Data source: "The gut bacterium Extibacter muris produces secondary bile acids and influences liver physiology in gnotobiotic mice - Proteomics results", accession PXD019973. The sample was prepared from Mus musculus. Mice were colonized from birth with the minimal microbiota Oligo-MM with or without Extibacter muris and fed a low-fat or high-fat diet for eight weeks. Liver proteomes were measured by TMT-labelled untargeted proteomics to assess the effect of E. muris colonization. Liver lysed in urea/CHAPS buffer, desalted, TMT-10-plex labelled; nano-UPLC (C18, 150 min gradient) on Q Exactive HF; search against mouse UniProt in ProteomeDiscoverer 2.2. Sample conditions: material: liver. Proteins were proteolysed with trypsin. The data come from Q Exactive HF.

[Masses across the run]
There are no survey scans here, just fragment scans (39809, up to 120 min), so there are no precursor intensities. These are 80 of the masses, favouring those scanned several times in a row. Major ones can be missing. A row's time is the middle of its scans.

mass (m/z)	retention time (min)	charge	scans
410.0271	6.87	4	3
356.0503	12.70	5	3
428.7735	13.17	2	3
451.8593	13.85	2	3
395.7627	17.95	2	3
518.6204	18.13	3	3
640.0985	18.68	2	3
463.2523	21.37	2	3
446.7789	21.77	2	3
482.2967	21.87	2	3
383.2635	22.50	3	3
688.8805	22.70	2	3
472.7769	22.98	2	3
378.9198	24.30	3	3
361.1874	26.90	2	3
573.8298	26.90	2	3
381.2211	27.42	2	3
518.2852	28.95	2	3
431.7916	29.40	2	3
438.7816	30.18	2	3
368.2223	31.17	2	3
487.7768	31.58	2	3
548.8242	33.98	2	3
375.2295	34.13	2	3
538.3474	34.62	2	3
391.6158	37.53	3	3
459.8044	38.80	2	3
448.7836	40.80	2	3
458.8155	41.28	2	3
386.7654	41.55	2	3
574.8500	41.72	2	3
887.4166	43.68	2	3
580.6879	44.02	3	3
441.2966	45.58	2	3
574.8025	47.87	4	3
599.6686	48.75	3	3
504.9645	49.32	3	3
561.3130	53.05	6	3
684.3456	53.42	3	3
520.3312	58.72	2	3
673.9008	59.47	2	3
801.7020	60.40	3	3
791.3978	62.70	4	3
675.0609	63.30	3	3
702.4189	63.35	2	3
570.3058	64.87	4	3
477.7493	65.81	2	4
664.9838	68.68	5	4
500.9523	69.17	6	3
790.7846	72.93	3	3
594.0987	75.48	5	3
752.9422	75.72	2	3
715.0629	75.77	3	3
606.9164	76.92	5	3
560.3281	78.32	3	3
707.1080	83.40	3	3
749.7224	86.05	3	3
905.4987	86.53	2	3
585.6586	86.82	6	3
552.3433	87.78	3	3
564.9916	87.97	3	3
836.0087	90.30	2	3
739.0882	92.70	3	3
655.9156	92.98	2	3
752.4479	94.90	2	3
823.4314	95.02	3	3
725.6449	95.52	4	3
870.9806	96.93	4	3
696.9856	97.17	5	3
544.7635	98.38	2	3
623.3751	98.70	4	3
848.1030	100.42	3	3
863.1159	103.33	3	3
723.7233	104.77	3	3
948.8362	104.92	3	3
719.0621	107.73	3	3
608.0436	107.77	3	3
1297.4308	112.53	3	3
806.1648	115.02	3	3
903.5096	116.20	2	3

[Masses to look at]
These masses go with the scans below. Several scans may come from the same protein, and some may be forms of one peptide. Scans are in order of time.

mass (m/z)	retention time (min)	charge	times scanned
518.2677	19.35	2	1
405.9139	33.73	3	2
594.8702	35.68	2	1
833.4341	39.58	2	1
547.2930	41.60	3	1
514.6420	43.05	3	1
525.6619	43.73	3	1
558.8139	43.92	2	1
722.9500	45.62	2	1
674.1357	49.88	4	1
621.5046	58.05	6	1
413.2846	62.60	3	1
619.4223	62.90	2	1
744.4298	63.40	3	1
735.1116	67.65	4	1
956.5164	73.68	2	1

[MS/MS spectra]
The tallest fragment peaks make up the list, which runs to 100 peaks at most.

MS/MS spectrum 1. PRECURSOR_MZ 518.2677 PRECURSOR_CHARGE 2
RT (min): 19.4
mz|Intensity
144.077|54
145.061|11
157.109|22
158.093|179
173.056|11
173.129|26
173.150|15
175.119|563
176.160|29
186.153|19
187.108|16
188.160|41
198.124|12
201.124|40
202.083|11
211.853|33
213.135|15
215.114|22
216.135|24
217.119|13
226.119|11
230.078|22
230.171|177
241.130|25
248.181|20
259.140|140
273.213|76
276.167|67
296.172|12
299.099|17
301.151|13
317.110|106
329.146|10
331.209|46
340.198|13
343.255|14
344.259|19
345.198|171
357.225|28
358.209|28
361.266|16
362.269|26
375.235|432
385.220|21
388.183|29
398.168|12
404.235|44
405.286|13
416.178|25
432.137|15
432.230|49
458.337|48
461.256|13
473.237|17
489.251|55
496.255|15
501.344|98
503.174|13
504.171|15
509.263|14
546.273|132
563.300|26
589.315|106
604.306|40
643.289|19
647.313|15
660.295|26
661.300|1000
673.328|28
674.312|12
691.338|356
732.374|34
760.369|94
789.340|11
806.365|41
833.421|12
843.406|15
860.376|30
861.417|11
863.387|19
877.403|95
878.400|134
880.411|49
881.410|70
Annotated peaks: 145.06 [int SG], 157.11 [y1-H2O], 158.09 [y1-NH3], 173.06 [int GD], 173.13 [int VT-CO], 175.12 [y1], 201.12 [int VT], 202.08 [int SGG], 230.08 [int GGD], 230.17 [tag ion], 259.14 [y2-NH3], 276.17 [y2], 317.11 [int SGGD], 329.15 [int GGDV], 345.20 [b1], 357.23 [y3-H2O], 358.21 [y3-NH3], 375.24 [y3], 404.24 [a2], 432.23 [b2], 461.26 [a3], 473.24 [y4-NH3], 489.25 [b3], 509.26 [prec-H2O++], 546.27 [b4], 604.31 [y6], 643.29 [b5-H2O], 661.30 [b5], 673.33 [y7-H2O], 674.31 [y7-NH3], 691.34 [y7], 732.37 [a6], 760.37 [b6], 833.42 [a7], 843.41 [b7-H2O], 861.42 [b7]
Suggested sequence: [TMT6plex]-DSGGDVTR
Certainty: 99%
Source protein: 4-hydroxy-2-oxoglutarate aldolase, mitochondrial (Hoga1, Q9DCU9)

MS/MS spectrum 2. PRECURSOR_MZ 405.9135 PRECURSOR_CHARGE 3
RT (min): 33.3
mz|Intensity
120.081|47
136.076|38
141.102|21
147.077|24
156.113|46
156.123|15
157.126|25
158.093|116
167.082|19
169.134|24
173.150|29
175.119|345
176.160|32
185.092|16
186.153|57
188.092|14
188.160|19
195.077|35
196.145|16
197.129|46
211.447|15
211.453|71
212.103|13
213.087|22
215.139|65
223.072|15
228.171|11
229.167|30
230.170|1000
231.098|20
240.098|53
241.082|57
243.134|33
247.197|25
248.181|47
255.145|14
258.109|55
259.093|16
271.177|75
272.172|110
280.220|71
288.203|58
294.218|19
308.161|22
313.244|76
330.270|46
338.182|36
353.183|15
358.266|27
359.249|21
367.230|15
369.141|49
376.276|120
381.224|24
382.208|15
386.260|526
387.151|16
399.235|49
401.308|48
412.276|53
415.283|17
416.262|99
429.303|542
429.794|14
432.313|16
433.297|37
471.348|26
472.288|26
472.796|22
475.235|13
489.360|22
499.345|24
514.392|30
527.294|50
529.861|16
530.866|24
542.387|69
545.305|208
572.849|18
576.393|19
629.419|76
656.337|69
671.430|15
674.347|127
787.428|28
Annotated peaks: 158.09 [y1-NH3], 175.12 [y1], 230.17 [tag ion], 271.18 [y2-NH3], 288.20 [y2], 369.14 [int EEQ-H2O], 387.15 [int EEQ], 399.24 [y3-NH3], 401.31 [a2], 412.28 [b2-NH3], 416.26 [y3], 429.30 [b2], 514.39 [a3], 527.29 [y4-H2O], 542.39 [b3], 545.31 [y4], 572.85 [y7++], 656.34 [y5-H2O], 671.43 [b4], 674.35 [y5], 787.43 [y6]
Suggested sequence: AK[TMT6plex]LEEQLR
Certainty: 99%
Source protein: GrpE protein homolog 1, mitochondrial (Grpel1, Q99LP6)

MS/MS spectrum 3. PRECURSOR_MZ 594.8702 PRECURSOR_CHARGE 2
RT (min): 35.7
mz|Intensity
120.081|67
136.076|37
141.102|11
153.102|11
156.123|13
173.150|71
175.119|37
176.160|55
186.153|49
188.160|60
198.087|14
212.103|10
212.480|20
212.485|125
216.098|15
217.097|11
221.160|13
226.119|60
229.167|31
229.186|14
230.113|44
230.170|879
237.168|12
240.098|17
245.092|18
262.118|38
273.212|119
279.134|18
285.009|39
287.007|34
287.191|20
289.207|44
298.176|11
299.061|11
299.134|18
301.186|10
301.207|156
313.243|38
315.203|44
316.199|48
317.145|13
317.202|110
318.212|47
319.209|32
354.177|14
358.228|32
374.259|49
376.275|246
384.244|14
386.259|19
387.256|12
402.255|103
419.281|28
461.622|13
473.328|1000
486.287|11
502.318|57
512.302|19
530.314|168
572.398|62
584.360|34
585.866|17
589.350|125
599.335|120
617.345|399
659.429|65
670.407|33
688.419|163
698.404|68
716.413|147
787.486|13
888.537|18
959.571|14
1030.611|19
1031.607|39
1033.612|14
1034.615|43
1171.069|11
Annotated peaks: 198.09 [int QS-H2O], 212.10 [int TQ-H2O], 216.10 [int QS], 230.11 [int TQ], 230.17 [tag ion], 273.21 [a1], 299.13 [int TQS-H2O], 301.21 [b1], 317.15 [int TQS], 374.26 [a2], 376.28 [y1], 384.24 [b2-H2O], 402.26 [b2], 473.33 [y2], 502.32 [a3], 512.30 [b3-H2O], 530.31 [b3], 572.40 [y3], 585.87 [prec-H2O++], 589.35 [a4], 599.34 [b4-H2O], 617.35 [b4], 659.43 [y4], 688.42 [a5], 698.40 [b5-H2O], 716.41 [b5], 787.49 [y5], 888.54 [y6]
Suggested sequence: [TMT6plex]-ATQSVPK[TMT6plex]
Certainty: 99%
Source protein: GrpE protein homolog 1, mitochondrial (Grpel1, Q99LP6)

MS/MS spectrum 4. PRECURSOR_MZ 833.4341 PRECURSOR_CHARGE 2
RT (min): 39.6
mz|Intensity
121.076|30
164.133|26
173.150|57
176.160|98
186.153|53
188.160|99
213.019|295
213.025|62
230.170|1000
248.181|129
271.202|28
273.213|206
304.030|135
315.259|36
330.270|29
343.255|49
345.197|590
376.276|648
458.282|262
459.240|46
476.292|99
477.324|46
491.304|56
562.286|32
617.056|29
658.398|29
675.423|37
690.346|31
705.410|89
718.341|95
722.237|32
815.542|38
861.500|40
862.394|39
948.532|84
Annotated peaks: 230.17 [tag ion], 345.20 [b1], 376.28 [y1], 459.24 [b2], 477.32 [y2], 562.29 [a3], 690.35 [a4], 705.41 [y4], 718.34 [b4], 861.50 [y6], 862.39 [b6], 948.53 [y7]
Suggested sequence: [TMT6plex]-N[Deamidated]NMQSGVNNTK[TMT6plex]
Certainty: 98%
Source protein: NADH dehydrogenase [ubiquinone] iron-sulfur protein 4, mitochondrial (Ndufs4, Q9CXZ1)

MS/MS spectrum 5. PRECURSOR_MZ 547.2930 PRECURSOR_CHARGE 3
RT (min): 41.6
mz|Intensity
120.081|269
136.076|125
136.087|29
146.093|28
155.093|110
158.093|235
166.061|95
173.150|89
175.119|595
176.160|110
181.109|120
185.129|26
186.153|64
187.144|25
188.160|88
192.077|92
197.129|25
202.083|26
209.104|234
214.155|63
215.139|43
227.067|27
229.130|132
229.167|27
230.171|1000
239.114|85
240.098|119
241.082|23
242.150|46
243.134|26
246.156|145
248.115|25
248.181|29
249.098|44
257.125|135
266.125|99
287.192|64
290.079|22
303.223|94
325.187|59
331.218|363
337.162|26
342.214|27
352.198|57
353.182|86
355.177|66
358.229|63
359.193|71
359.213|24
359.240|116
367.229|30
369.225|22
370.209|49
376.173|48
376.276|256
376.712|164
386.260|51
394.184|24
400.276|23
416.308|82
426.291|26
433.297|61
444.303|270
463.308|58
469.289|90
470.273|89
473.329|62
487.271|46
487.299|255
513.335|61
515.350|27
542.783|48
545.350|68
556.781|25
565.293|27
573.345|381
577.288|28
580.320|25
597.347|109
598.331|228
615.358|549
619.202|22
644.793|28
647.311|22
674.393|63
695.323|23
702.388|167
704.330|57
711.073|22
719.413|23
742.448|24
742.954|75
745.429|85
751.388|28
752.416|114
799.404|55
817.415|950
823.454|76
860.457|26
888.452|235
Annotated peaks: 158.09 [y1-NH3], 175.12 [y1], 181.11 [int AH-CO], 185.13 [int IA], 209.10 [int AH], 214.16 [int QI-CO], 215.14 [int LE-CO], 229.13 [y2-NH3], 230.17 [tag ion], 242.15 [int QI], 243.13 [int LE], 246.16 [y2], 257.13 [int QQ], 266.13 [int HQ], 303.22 [a1], 331.22 [b1], 337.16 [int AHQ], 342.21 [y3-NH3], 359.24 [y3], 370.21 [int QQI], 376.71 [y6++], 394.18 [int HQQ], 416.31 [a2], 426.29 [b2-H2O], 444.30 [b2], 469.29 [y4-H2O], 470.27 [y4-NH3], 487.30 [y4], 545.35 [a3], 573.35 [b3], 577.29 [b8++], 598.33 [y5-NH3], 615.36 [y5], 674.39 [a4], 702.39 [b4], 752.42 [y6], 799.40 [b5-H2O], 817.42 [b5], 823.45 [y7], 860.46 [a6], 888.45 [b6]
Suggested sequence: [TMT6plex]-TLEEDAHQQIAR
Certainty: 99%
Source protein: Phenazine biosynthesis-like domain-containing protein 1 (Pbld1, Q9DCG6)

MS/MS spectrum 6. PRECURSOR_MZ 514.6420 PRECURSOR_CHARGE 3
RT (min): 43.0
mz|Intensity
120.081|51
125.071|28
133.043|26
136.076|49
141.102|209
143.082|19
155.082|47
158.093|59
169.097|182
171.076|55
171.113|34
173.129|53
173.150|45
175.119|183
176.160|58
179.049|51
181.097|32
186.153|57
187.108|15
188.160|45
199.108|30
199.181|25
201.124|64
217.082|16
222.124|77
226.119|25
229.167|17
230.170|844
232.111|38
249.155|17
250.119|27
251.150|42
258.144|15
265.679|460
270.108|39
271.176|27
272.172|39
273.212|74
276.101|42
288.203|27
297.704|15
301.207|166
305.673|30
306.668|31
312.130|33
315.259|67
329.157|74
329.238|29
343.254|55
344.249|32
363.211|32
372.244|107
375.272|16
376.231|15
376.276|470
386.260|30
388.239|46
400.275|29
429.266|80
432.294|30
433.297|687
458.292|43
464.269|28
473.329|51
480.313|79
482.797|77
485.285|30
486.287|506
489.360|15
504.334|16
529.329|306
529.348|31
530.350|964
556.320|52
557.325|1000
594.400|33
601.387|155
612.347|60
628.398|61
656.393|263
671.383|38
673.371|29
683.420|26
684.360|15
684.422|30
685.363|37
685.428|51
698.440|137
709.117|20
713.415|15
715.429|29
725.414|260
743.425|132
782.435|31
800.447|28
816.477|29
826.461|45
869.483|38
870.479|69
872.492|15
Annotated peaks: 141.10 [int PA-CO], 155.08 [int PG], 169.10 [int PA], 171.11 [int AV], 181.10 [int TP-H2O], 187.11 [int VS], 199.11 [int TP], 226.12 [int APG], 230.17 [tag ion], 258.14 [int AVS], 265.68 [y3++], 273.21 [a1], 301.21 [b1], 344.25 [a2], 372.24 [b2], 376.28 [y1], 429.27 [b3], 433.30 [y2], 458.29 [a4], 486.29 [b4], 529.33 [a5], 530.35 [y3], 557.33 [b5], 601.39 [y4], 612.35 [y12-H2O++], 628.40 [a6], 656.39 [b6], 698.44 [y5], 715.43 [a7], 725.41 [b7-H2O], 743.43 [b7], 826.46 [b8-H2O]
Suggested sequence: [TMT6plex]-AAGGAVSTPAPGK[TMT6plex]
Certainty: 99%
Source protein: Nucleolar and coiled-body phosphoprotein 1 (Nolc1, E9Q5C9)

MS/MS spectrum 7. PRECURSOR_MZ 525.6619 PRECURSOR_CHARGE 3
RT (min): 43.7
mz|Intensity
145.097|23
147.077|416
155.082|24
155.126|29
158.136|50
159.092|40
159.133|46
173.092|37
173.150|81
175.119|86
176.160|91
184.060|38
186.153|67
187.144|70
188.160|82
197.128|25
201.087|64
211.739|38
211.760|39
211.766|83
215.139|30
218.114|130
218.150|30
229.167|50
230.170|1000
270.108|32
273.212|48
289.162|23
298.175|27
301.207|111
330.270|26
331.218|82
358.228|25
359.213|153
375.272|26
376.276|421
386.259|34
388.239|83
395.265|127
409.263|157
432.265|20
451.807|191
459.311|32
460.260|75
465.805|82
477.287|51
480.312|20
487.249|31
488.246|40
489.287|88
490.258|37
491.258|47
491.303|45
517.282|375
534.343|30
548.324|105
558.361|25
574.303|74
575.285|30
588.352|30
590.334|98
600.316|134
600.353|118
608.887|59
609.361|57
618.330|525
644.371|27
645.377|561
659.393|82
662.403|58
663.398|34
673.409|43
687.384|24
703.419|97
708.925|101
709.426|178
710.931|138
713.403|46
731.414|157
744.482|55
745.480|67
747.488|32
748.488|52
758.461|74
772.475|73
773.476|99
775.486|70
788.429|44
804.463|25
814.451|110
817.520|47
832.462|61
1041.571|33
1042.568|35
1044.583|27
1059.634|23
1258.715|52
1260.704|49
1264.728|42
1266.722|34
Annotated peaks: 230.17 [tag ion], 270.11 [int PGD], 331.22 [a1], 359.21 [b1], 376.28 [y1], 409.26 [b3++], 432.27 [a2], 460.26 [b2], 465.81 [b4++], 491.30 [y2], 548.32 [y3], 558.36 [y6++], 600.35 [b7++], 608.89 [y7++], 645.38 [y4], 758.46 [y5], 817.52 [b3]
Suggested sequence: [TMT6plex]-ETK[TMT6plex]LPGDK[TMT6plex]
Certainty: 99%
Source protein: Calnexin (Canx, P35564)
Likely also present: [TMT6plex]-ASETLTAQ, charge 2, m/z 525.29; its peaks: 147.08 [y1], 218.11 [y2], 388.24 [b2], 517.28 [b3], 618.33 [b4], 731.41 [b5], 832.46 [b6]

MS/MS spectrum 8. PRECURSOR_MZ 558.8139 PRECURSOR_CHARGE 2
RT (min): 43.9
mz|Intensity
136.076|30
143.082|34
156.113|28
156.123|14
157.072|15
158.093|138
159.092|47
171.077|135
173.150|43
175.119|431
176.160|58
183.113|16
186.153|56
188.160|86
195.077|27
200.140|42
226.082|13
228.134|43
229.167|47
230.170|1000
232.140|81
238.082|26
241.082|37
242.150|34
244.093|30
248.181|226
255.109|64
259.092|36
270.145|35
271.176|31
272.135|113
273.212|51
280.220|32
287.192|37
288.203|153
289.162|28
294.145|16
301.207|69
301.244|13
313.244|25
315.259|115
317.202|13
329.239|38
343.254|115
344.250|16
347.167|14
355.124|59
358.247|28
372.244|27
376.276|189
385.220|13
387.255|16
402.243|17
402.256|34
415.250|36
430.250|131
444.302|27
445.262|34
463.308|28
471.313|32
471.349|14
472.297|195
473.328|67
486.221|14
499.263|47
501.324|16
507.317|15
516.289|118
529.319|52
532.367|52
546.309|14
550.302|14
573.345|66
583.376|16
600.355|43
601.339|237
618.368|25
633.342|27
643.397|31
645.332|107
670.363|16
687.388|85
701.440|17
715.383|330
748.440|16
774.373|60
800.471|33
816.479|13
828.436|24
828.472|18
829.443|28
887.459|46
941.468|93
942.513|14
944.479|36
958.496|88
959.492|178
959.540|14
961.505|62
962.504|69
Annotated peaks: 158.09 [y1-NH3], 175.12 [y1], 230.17 [tag ion], 272.14 [y2-NH3], 289.16 [y2], 315.26 [a1], 343.25 [b1], 385.22 [y3-NH3], 402.24 [y3], 444.30 [a2], 472.30 [b2], 486.22 [int EENL], 499.26 [y4-NH3], 516.29 [y4], 550.30 [prec-NH3++], 573.35 [a3], 601.34 [b3], 645.33 [y5], 687.39 [a4], 715.38 [b4], 774.37 [y6], 800.47 [a5], 828.47 [b5], 942.51 [b6]
Suggested sequence: [TMT6plex]-LEENLNR
Certainty: 99%
Source protein: 4-hydroxy-2-oxoglutarate aldolase, mitochondrial (Hoga1, Q9DCU9) (or a close relative)

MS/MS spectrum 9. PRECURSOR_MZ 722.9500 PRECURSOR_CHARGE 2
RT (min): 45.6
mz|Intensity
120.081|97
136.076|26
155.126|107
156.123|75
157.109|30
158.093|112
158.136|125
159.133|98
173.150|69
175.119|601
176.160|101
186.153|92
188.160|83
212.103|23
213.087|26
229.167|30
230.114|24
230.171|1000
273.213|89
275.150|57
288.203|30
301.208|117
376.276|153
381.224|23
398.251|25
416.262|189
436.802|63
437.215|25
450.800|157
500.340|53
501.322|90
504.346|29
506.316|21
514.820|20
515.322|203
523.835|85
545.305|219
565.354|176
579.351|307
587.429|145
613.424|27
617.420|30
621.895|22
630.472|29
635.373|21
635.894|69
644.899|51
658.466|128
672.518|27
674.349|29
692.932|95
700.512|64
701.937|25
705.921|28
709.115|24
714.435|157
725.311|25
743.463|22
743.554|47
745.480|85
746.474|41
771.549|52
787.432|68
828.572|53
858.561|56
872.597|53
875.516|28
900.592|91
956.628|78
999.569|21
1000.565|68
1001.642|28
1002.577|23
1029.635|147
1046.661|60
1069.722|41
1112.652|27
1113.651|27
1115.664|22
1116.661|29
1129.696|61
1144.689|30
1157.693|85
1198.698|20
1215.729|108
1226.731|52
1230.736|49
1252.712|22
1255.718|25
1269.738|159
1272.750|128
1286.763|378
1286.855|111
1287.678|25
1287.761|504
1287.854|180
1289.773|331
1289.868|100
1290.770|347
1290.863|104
Against scan 2, this peptide measures about 229.17 Da heavier. Shared peaks include scan 2's y1, y2, y3, y4, y5 and y6. Shifted by that mass: that scan's b2 to 658.47, b3 to 771.55, b4 to 900.59.
Annotated peaks: 157.11 [y1-H2O], 158.09 [y1-NH3], 175.12 [y1], 230.17 [tag ion], 273.21 [a1], 288.20 [y2], 301.21 [b1], 398.25 [y3-H2O], 416.26 [y3], 450.80 [b4++], 506.32 [b5-H2O++], 515.32 [b5++], 545.31 [y4], 579.35 [b6++], 630.47 [a2], 635.89 [b7++], 658.47 [b2], 674.35 [y5], 714.44 [prec-NH3++], 743.55 [a3], 771.55 [b3], 787.43 [y6], 872.60 [a4], 900.59 [b4], 1001.64 [a5], 1029.64 [b5], 1129.70 [a6], 1144.69 [y7], 1157.69 [b6]
Suggested sequence: [TMT6plex]-AK[TMT6plex]LEEQLR
Certainty: 99%
Source protein: GrpE protein homolog 1, mitochondrial (Grpel1, Q99LP6)

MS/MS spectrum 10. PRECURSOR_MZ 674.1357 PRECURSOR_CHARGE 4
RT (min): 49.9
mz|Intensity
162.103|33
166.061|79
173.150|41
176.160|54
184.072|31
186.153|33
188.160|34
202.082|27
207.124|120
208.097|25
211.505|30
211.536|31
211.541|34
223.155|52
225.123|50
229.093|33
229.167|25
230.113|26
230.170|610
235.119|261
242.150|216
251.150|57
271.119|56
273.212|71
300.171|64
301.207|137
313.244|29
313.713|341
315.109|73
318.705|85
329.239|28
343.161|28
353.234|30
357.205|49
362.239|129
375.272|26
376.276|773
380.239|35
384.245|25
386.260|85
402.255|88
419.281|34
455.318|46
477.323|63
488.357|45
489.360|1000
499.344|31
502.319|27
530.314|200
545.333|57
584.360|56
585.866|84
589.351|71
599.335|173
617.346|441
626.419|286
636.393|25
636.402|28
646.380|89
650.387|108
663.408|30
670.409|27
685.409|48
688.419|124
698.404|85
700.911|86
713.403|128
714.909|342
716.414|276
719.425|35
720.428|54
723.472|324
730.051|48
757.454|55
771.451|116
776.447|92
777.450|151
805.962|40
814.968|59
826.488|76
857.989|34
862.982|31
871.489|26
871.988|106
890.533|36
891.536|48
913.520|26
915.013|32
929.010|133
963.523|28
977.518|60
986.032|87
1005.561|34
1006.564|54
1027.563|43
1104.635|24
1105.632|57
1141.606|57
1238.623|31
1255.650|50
Against scan 3, this peptide measures about 1504.79 Da heavier. The peaks in common include that scan's b1, b2, b3, b4, b5 and y1.
Annotated peaks: 184.07 [int SN-H2O], 202.08 [int SN], 207.12 [int PH-CO], 223.16 [int HL-CO], 229.09 [int NN], 230.11 [int TQ], 230.17 [tag ion], 235.12 [int PH], 251.15 [int HL], 273.21 [a1], 301.21 [b1], 313.71 [y3++], 362.24 [y4++], 376.28 [y1], 384.25 [b2-H2O], 402.26 [b2], 455.32 [int PK[TMT6plex]], 489.36 [y2], 502.32 [a3], 530.31 [b3], 584.36 [int PK[TMT6plex]E], 585.87 [b7++], 589.35 [a4], 599.34 [b4-H2O], 617.35 [b4], 626.42 [y3], 650.39 [b8++], 688.42 [a5], 698.40 [b5-H2O], 713.40 [int PK[TMT6plex]EE], 714.91 [b9++], 716.41 [b5], 723.47 [y4], 771.45 [b10++], 805.96 [b11-H2O++], 814.97 [b11++], 826.49 [int PK[TMT6plex]EEI], 862.98 [b12-H2O++], 871.99 [b12++], 913.52 [int PK[TMT6plex]EEIS], 929.01 [b13++], 977.52 [b14-NH3++], 986.03 [b14++]
Suggested sequence: [TMT6plex]-ATQSVPK[TMT6plex]EEISNNNPHLK[TMT6plex]
Certainty: 99%
Source protein: GrpE protein homolog 1, mitochondrial (Grpel1, Q99LP6)

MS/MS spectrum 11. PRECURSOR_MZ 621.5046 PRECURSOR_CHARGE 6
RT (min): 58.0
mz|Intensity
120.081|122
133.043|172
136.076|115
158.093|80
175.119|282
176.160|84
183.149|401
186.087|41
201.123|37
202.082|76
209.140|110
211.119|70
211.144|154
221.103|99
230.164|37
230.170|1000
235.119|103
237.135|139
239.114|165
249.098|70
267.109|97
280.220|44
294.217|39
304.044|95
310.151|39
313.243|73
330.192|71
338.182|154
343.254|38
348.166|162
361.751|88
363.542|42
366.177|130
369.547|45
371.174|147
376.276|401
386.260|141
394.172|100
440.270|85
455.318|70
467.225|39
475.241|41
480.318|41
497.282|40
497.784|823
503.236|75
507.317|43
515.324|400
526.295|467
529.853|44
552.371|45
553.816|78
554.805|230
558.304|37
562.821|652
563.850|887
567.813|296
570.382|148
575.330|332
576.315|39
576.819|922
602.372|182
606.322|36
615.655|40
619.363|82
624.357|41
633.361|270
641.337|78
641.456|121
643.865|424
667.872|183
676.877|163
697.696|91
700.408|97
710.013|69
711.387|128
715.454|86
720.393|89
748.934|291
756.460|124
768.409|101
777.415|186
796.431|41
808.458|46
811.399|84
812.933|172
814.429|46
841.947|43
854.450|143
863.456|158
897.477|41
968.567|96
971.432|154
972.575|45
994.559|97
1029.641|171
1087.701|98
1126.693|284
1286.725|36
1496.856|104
Annotated peaks: 120.08 [immonium F], 133.04 [immonium C(cam)], 136.08 [immonium Y], 158.09 [y1-NH3], 175.12 [y1], 183.15 [int PL-CO], 186.09 [int NA], 201.12 [int IS], 202.08 [int SN], 209.14 [int HV-CO], 211.12 [int TH-CO], 211.14 [int PL], 221.10 [int TH-H2O], 230.17 [tag ion], 235.12 [int HP], 237.14 [int HV], 239.11 [int TH], 249.10 [int EH-H2O], 267.11 [int EH], 294.22 [b1++], 310.15 [int ATH], 338.18 [int THV], 348.17 [int HVE-H2O], 366.18 [int HVE], 371.17 [int PLC[Carbamidomethyl]], 440.27 [b3++], 455.32 [int PK[TMT6plex]], 467.23 [int THVE], 497.78 [b4++], 503.24 [int HVEH], 515.32 [y7++], 526.30 [b5++], 552.37 [int PPK[TMT6plex]], 558.30 [y5-NH3], 563.85 [y8++], 567.81 [b6-H2O++], 575.33 [y5], 576.82 [b6++], 624.36 [b7-H2O++], 633.36 [b7++], 643.87 [y9++], 667.87 [b8-H2O++], 676.88 [b8++], 697.70 [b15+++], 700.41 [y10++], 711.39 [b9-H2O++], 720.39 [b9++], 748.93 [y11++], 756.46 [int PK[TMT6plex]PGF], 768.41 [b10-H2O++], 777.42 [b10++], 812.93 [b11++], 854.45 [b12-H2O++], 863.46 [b12++], 994.56 [b4], 1029.64 [y7], 1126.69 [y8], 1286.73 [y9], 1496.86 [y11]
Suggested sequence: [TMT6plex]-K[TMT6plex]YEDGTISSNATHVEHPLC[Carbamidomethyl]PPK[TMT6plex]PGFVR
Certainty: 99%
Source protein: StAR-related lipid transfer protein 5 (Stard5, Q9EPQ7)

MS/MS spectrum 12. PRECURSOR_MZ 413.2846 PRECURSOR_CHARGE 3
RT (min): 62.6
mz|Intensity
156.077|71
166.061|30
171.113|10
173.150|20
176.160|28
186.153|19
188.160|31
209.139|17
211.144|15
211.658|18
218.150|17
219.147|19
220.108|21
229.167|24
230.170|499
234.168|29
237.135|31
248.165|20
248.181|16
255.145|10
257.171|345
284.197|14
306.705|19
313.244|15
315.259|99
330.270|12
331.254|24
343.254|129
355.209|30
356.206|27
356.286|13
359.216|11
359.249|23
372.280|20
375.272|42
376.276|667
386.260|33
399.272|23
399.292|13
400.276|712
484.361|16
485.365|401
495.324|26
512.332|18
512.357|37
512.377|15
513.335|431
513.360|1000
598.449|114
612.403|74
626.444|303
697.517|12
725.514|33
Annotated peaks: 171.11 [int GL], 209.14 [int VH-CO], 230.17 [tag ion], 237.14 [int VH], 257.17 [y2++], 284.20 [int GLI], 306.71 [y3++], 315.26 [a1], 343.25 [b1], 359.25 [y1-NH3], 372.28 [a2], 376.28 [y1], 400.28 [b2], 485.37 [a3], 495.32 [y2-H2O], 513.34 [y2], 513.36 [b3], 598.45 [a4], 612.40 [y3], 626.44 [b4], 697.52 [a5], 725.51 [b5]
Suggested sequence: [TMT6plex]-IGLIVHK[TMT6plex]
Certainty: 99%
Source protein: 4-hydroxy-2-oxoglutarate aldolase, mitochondrial (Hoga1, Q9DCU9)

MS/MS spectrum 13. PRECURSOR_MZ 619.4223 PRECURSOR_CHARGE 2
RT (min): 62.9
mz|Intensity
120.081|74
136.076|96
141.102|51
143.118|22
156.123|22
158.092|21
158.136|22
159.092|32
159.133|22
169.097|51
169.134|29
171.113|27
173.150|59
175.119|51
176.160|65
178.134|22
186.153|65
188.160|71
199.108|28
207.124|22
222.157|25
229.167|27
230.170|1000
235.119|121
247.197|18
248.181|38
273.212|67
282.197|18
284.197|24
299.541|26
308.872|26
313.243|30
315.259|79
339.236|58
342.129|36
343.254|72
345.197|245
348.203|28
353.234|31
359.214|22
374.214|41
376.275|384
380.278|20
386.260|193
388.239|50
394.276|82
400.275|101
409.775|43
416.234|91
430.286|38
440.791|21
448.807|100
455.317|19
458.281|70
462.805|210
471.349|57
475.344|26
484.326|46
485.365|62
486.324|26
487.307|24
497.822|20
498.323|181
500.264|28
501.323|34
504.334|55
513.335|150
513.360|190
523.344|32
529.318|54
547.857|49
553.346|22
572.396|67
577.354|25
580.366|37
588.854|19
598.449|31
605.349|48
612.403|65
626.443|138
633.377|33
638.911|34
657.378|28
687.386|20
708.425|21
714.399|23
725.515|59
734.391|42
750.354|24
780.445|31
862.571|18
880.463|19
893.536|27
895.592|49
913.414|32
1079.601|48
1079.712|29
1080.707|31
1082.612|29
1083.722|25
The same neutral mass as scan 12, at another charge and at about the same time. Shared peaks include that scan's b1, b2, b3, b4, b5, y1, y2 and y3.
Annotated peaks: 230.17 [tag ion], 284.20 [int GLI], 315.26 [a1], 343.25 [b1], 376.28 [y1], 400.28 [b2], 485.37 [a3], 513.34 [y2], 513.36 [b3], 598.45 [a4], 612.40 [y3], 626.44 [b4], 725.52 [b5], 862.57 [b6], 895.59 [y6]
Suggested sequence: [TMT6plex]-IGLIVHK[TMT6plex]
Certainty: 99%
Source protein: 4-hydroxy-2-oxoglutarate aldolase, mitochondrial (Hoga1, Q9DCU9)
Likely also present: [TMT6plex]-DALQGFK[TMT6plex], charge 2, m/z 618.87; its peaks: 416.23 [b2], 523.34 [y2], 529.32 [b3], 580.37 [y3], 657.38 [b4], 708.43 [y4], 714.40 [b5]

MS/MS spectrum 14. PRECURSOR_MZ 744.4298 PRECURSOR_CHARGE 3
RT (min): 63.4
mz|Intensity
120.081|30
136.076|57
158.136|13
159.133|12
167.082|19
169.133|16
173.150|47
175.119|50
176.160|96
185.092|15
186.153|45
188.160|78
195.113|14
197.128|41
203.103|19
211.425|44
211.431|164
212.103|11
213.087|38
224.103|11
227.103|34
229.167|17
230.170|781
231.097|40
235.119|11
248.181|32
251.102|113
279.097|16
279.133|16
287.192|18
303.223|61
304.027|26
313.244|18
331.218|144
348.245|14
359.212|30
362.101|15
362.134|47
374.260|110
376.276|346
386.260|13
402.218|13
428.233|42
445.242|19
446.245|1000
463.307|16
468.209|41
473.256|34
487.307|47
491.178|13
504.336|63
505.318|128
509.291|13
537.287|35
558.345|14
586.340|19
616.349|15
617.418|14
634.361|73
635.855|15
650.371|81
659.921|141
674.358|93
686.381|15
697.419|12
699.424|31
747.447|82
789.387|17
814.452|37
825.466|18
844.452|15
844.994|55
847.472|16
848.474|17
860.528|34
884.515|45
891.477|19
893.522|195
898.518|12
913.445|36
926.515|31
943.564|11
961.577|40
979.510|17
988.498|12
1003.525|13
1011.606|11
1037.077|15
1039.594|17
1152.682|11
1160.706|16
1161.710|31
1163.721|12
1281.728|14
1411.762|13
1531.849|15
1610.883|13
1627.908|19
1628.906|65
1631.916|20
Annotated peaks: 167.08 [int PS-H2O], 185.09 [int PS], 195.11 [int PP], 213.09 [int DP], 230.17 [tag ion], 303.22 [a1], 331.22 [b1], 376.28 [y1], 428.23 [b2-H2O], 446.25 [b2], 468.21 [int PPSAD], 487.31 [y2-H2O], 505.32 [y2], 616.35 [y3-H2O], 634.36 [y3], 635.86 [b8++], 659.92 [y7++], 686.38 [b9++], 747.45 [y4], 825.47 [int PPSADK[TMT6plex]], 844.99 [y11++], 860.53 [y5], 884.52 [y12-H2O++], 893.52 [y12++], 913.45 [b7], 943.56 [y6-H2O], 961.58 [y6]
Suggested sequence: [TMT6plex]-TDPPSADK[TMT6plex]TLLEEK[TMT6plex]
Certainty: 99%
Source protein: GrpE protein homolog 1, mitochondrial (Grpel1, Q99LP6)

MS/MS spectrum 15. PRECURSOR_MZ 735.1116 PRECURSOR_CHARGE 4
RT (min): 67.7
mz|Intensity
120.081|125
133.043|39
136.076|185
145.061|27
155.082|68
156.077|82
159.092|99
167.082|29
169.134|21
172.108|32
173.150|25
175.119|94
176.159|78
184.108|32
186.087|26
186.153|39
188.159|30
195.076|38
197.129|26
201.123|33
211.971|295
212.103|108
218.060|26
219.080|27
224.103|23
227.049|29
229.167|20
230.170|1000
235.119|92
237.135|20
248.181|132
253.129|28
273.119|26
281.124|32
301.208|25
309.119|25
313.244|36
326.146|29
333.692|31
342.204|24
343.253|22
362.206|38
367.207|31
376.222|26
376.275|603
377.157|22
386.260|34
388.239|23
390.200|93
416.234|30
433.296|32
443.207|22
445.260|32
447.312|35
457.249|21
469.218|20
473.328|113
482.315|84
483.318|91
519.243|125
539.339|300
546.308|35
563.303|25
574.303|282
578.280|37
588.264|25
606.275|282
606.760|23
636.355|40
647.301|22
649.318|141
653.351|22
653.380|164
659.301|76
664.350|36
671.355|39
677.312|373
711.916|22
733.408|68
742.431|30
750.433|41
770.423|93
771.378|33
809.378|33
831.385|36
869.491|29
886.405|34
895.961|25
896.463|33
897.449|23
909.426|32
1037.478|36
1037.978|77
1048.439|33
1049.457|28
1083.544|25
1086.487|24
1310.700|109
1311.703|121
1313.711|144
Annotated peaks: 133.04 [immonium C(cam)], 136.08 [immonium Y], 159.09 [immonium W], 230.17 [tag ion], 326.15 [int NPN], 362.21 [a1], 367.21 [y4-NH3++], 376.28 [y1], 390.20 [b1], 519.24 [b2], 539.34 [y2], 578.28 [a3], 588.26 [b3-H2O], 606.28 [b3], 636.36 [y3-NH3], 649.32 [a4], 653.38 [y3], 659.30 [b4-H2O], 677.31 [b4], 733.41 [y4-NH3], 750.43 [y4], 809.38 [b12++], 831.39 [b6], 895.96 [y12++], 896.46 [y12++ 13C], 1037.48 [b16++], 1037.98 [b16++ 13C], 1048.44 [b8]
Suggested sequence: [TMT6plex]-C[Carbamidomethyl]ESAPGC[Carbamidomethyl]GVWQRPMIDNPNYK[TMT6plex]
Certainty: 99%
Source protein: Calnexin (Canx, P35564)

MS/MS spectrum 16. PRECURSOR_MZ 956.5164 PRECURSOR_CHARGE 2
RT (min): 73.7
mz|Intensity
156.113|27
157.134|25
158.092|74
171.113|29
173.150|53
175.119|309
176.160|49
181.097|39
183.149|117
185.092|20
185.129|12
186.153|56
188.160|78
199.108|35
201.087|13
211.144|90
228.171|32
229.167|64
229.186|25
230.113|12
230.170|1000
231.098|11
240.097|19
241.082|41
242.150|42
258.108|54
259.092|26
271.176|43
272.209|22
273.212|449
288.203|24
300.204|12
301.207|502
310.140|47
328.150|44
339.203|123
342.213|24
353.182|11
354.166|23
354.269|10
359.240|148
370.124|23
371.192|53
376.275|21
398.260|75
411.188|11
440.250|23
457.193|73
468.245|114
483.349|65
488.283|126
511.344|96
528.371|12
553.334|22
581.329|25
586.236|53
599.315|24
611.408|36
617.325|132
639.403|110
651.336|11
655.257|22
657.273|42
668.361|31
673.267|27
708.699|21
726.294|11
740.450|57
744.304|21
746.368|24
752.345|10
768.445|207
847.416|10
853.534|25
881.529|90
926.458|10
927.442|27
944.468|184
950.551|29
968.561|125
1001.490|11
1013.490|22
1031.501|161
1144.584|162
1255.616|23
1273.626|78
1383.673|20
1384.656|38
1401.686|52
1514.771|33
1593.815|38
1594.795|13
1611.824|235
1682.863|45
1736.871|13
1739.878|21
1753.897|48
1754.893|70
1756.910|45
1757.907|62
Annotated peaks: 157.13 [int AL-CO], 158.09 [y1-NH3], 171.11 [int PT-CO], 175.12 [y1], 181.10 [int PT-H2O], 183.15 [int PL-CO], 185.09 [int SP], 185.13 [int AL], 199.11 [int PT], 201.09 [int EA], 211.14 [int PL], 230.11 [int QE-CO], 230.17 [tag ion], 231.10 [int TE], 240.10 [int QE-H2O], 241.08 [int EE-H2O], 242.15 [int LQ], 258.11 [int QE], 259.09 [int EE], 271.18 [y2-NH3], 273.21 [a1], 288.20 [y2], 301.21 [b1], 310.14 [int PTE-H2O], 328.15 [int PTE], 339.20 [int PLQ], 342.21 [y3-NH3], 353.18 [int LQE-H2O], 359.24 [y3], 371.19 [int LQE], 398.26 [b2], 457.19 [int PTEE], 468.25 [int PLQE], 483.35 [a3], 488.28 [y4], 511.34 [b3], 581.33 [int PLQEL], 586.24 [int PTEEE], 599.32 [y5-H2O], 611.41 [a4], 617.33 [y5], 639.40 [b4], 657.27 [int PTEEEA], 668.36 [int PLQELS], 740.45 [a5], 746.37 [y6], 768.45 [b5], 847.42 [y7], 853.53 [a6], 881.53 [b6], 926.46 [y8-H2O], 927.44 [y8-NH3], 944.47 [y8], 950.55 [b7-H2O], 968.56 [b7], 1013.49 [y9-H2O], 1031.50 [y9], 1144.58 [y10], 1255.62 [y11-H2O], 1273.63 [y11], 1383.67 [y12-H2O], 1384.66 [y12-NH3], 1401.69 [y12], 1514.77 [y13], 1593.82 [y14-H2O], 1594.80 [y14-NH3], 1611.82 [y14]
Suggested sequence: [TMT6plex]-APLQELSPTEEEALR
Certainty: 99%
Source protein: 4-hydroxy-2-oxoglutarate aldolase, mitochondrial (Hoga1, Q9DCU9)

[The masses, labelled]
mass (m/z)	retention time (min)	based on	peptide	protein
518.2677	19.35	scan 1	[TMT6plex]-DSGGDVTR	Hoga1
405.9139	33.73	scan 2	AK[TMT6plex]LEEQLR	Grpel1
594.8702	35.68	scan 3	[TMT6plex]-ATQSVPK[TMT6plex]	Grpel1
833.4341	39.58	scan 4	[TMT6plex]-N[Deamidated]NMQSGVNNTK[TMT6plex]	Ndufs4
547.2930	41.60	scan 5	[TMT6plex]-TLEEDAHQQIAR	Pbld1
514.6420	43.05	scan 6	[TMT6plex]-AAGGAVSTPAPGK[TMT6plex]	Nolc1
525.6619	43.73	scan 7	[TMT6plex]-ETK[TMT6plex]LPGDK[TMT6plex]	Canx
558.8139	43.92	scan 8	[TMT6plex]-LEENLNR	Hoga1 (or a close relative)
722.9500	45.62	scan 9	[TMT6plex]-AK[TMT6plex]LEEQLR	Grpel1
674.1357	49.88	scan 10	[TMT6plex]-ATQSVPK[TMT6plex]EEISNNNPHLK[TMT6plex]	Grpel1
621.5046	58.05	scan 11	[TMT6plex]-K[TMT6plex]YEDGTISSNATHVEHPLC[Carbamidomethyl]PPK[TMT6plex]PGFVR	Stard5
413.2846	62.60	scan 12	[TMT6plex]-IGLIVHK[TMT6plex]	Hoga1
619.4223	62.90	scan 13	[TMT6plex]-IGLIVHK[TMT6plex]	Hoga1
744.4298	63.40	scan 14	[TMT6plex]-TDPPSADK[TMT6plex]TLLEEK[TMT6plex]	Grpel1
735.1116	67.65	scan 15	[TMT6plex]-C[Carbamidomethyl]ESAPGC[Carbamidomethyl]GVWQRPMIDNPNYK[TMT6plex]	Canx
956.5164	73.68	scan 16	[TMT6plex]-APLQELSPTEEEALR	Hoga1

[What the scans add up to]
- Scans 1, 8, 12, 13 and 16: 4 peptides of 4-hydroxy-2-oxoglutarate aldolase, mitochondrial (Hoga1, Q9DCU9). These scans cover residues 51-57, 191-205 and 298-312 of its 321 residues. 1 of the peptides could also come from a close relative.
- Scans 2, 3, 9, 10 and 14: 4 peptides of GrpE protein homolog 1, mitochondrial (Grpel1, Q99LP6). These scans cover residues 51-72 and 121-138 of its 217 residues.
- Scans 7 and 15: 2 peptides of Calnexin (Canx, P35564). These scans cover residues 112-119 and 361-381 of its 591 residues.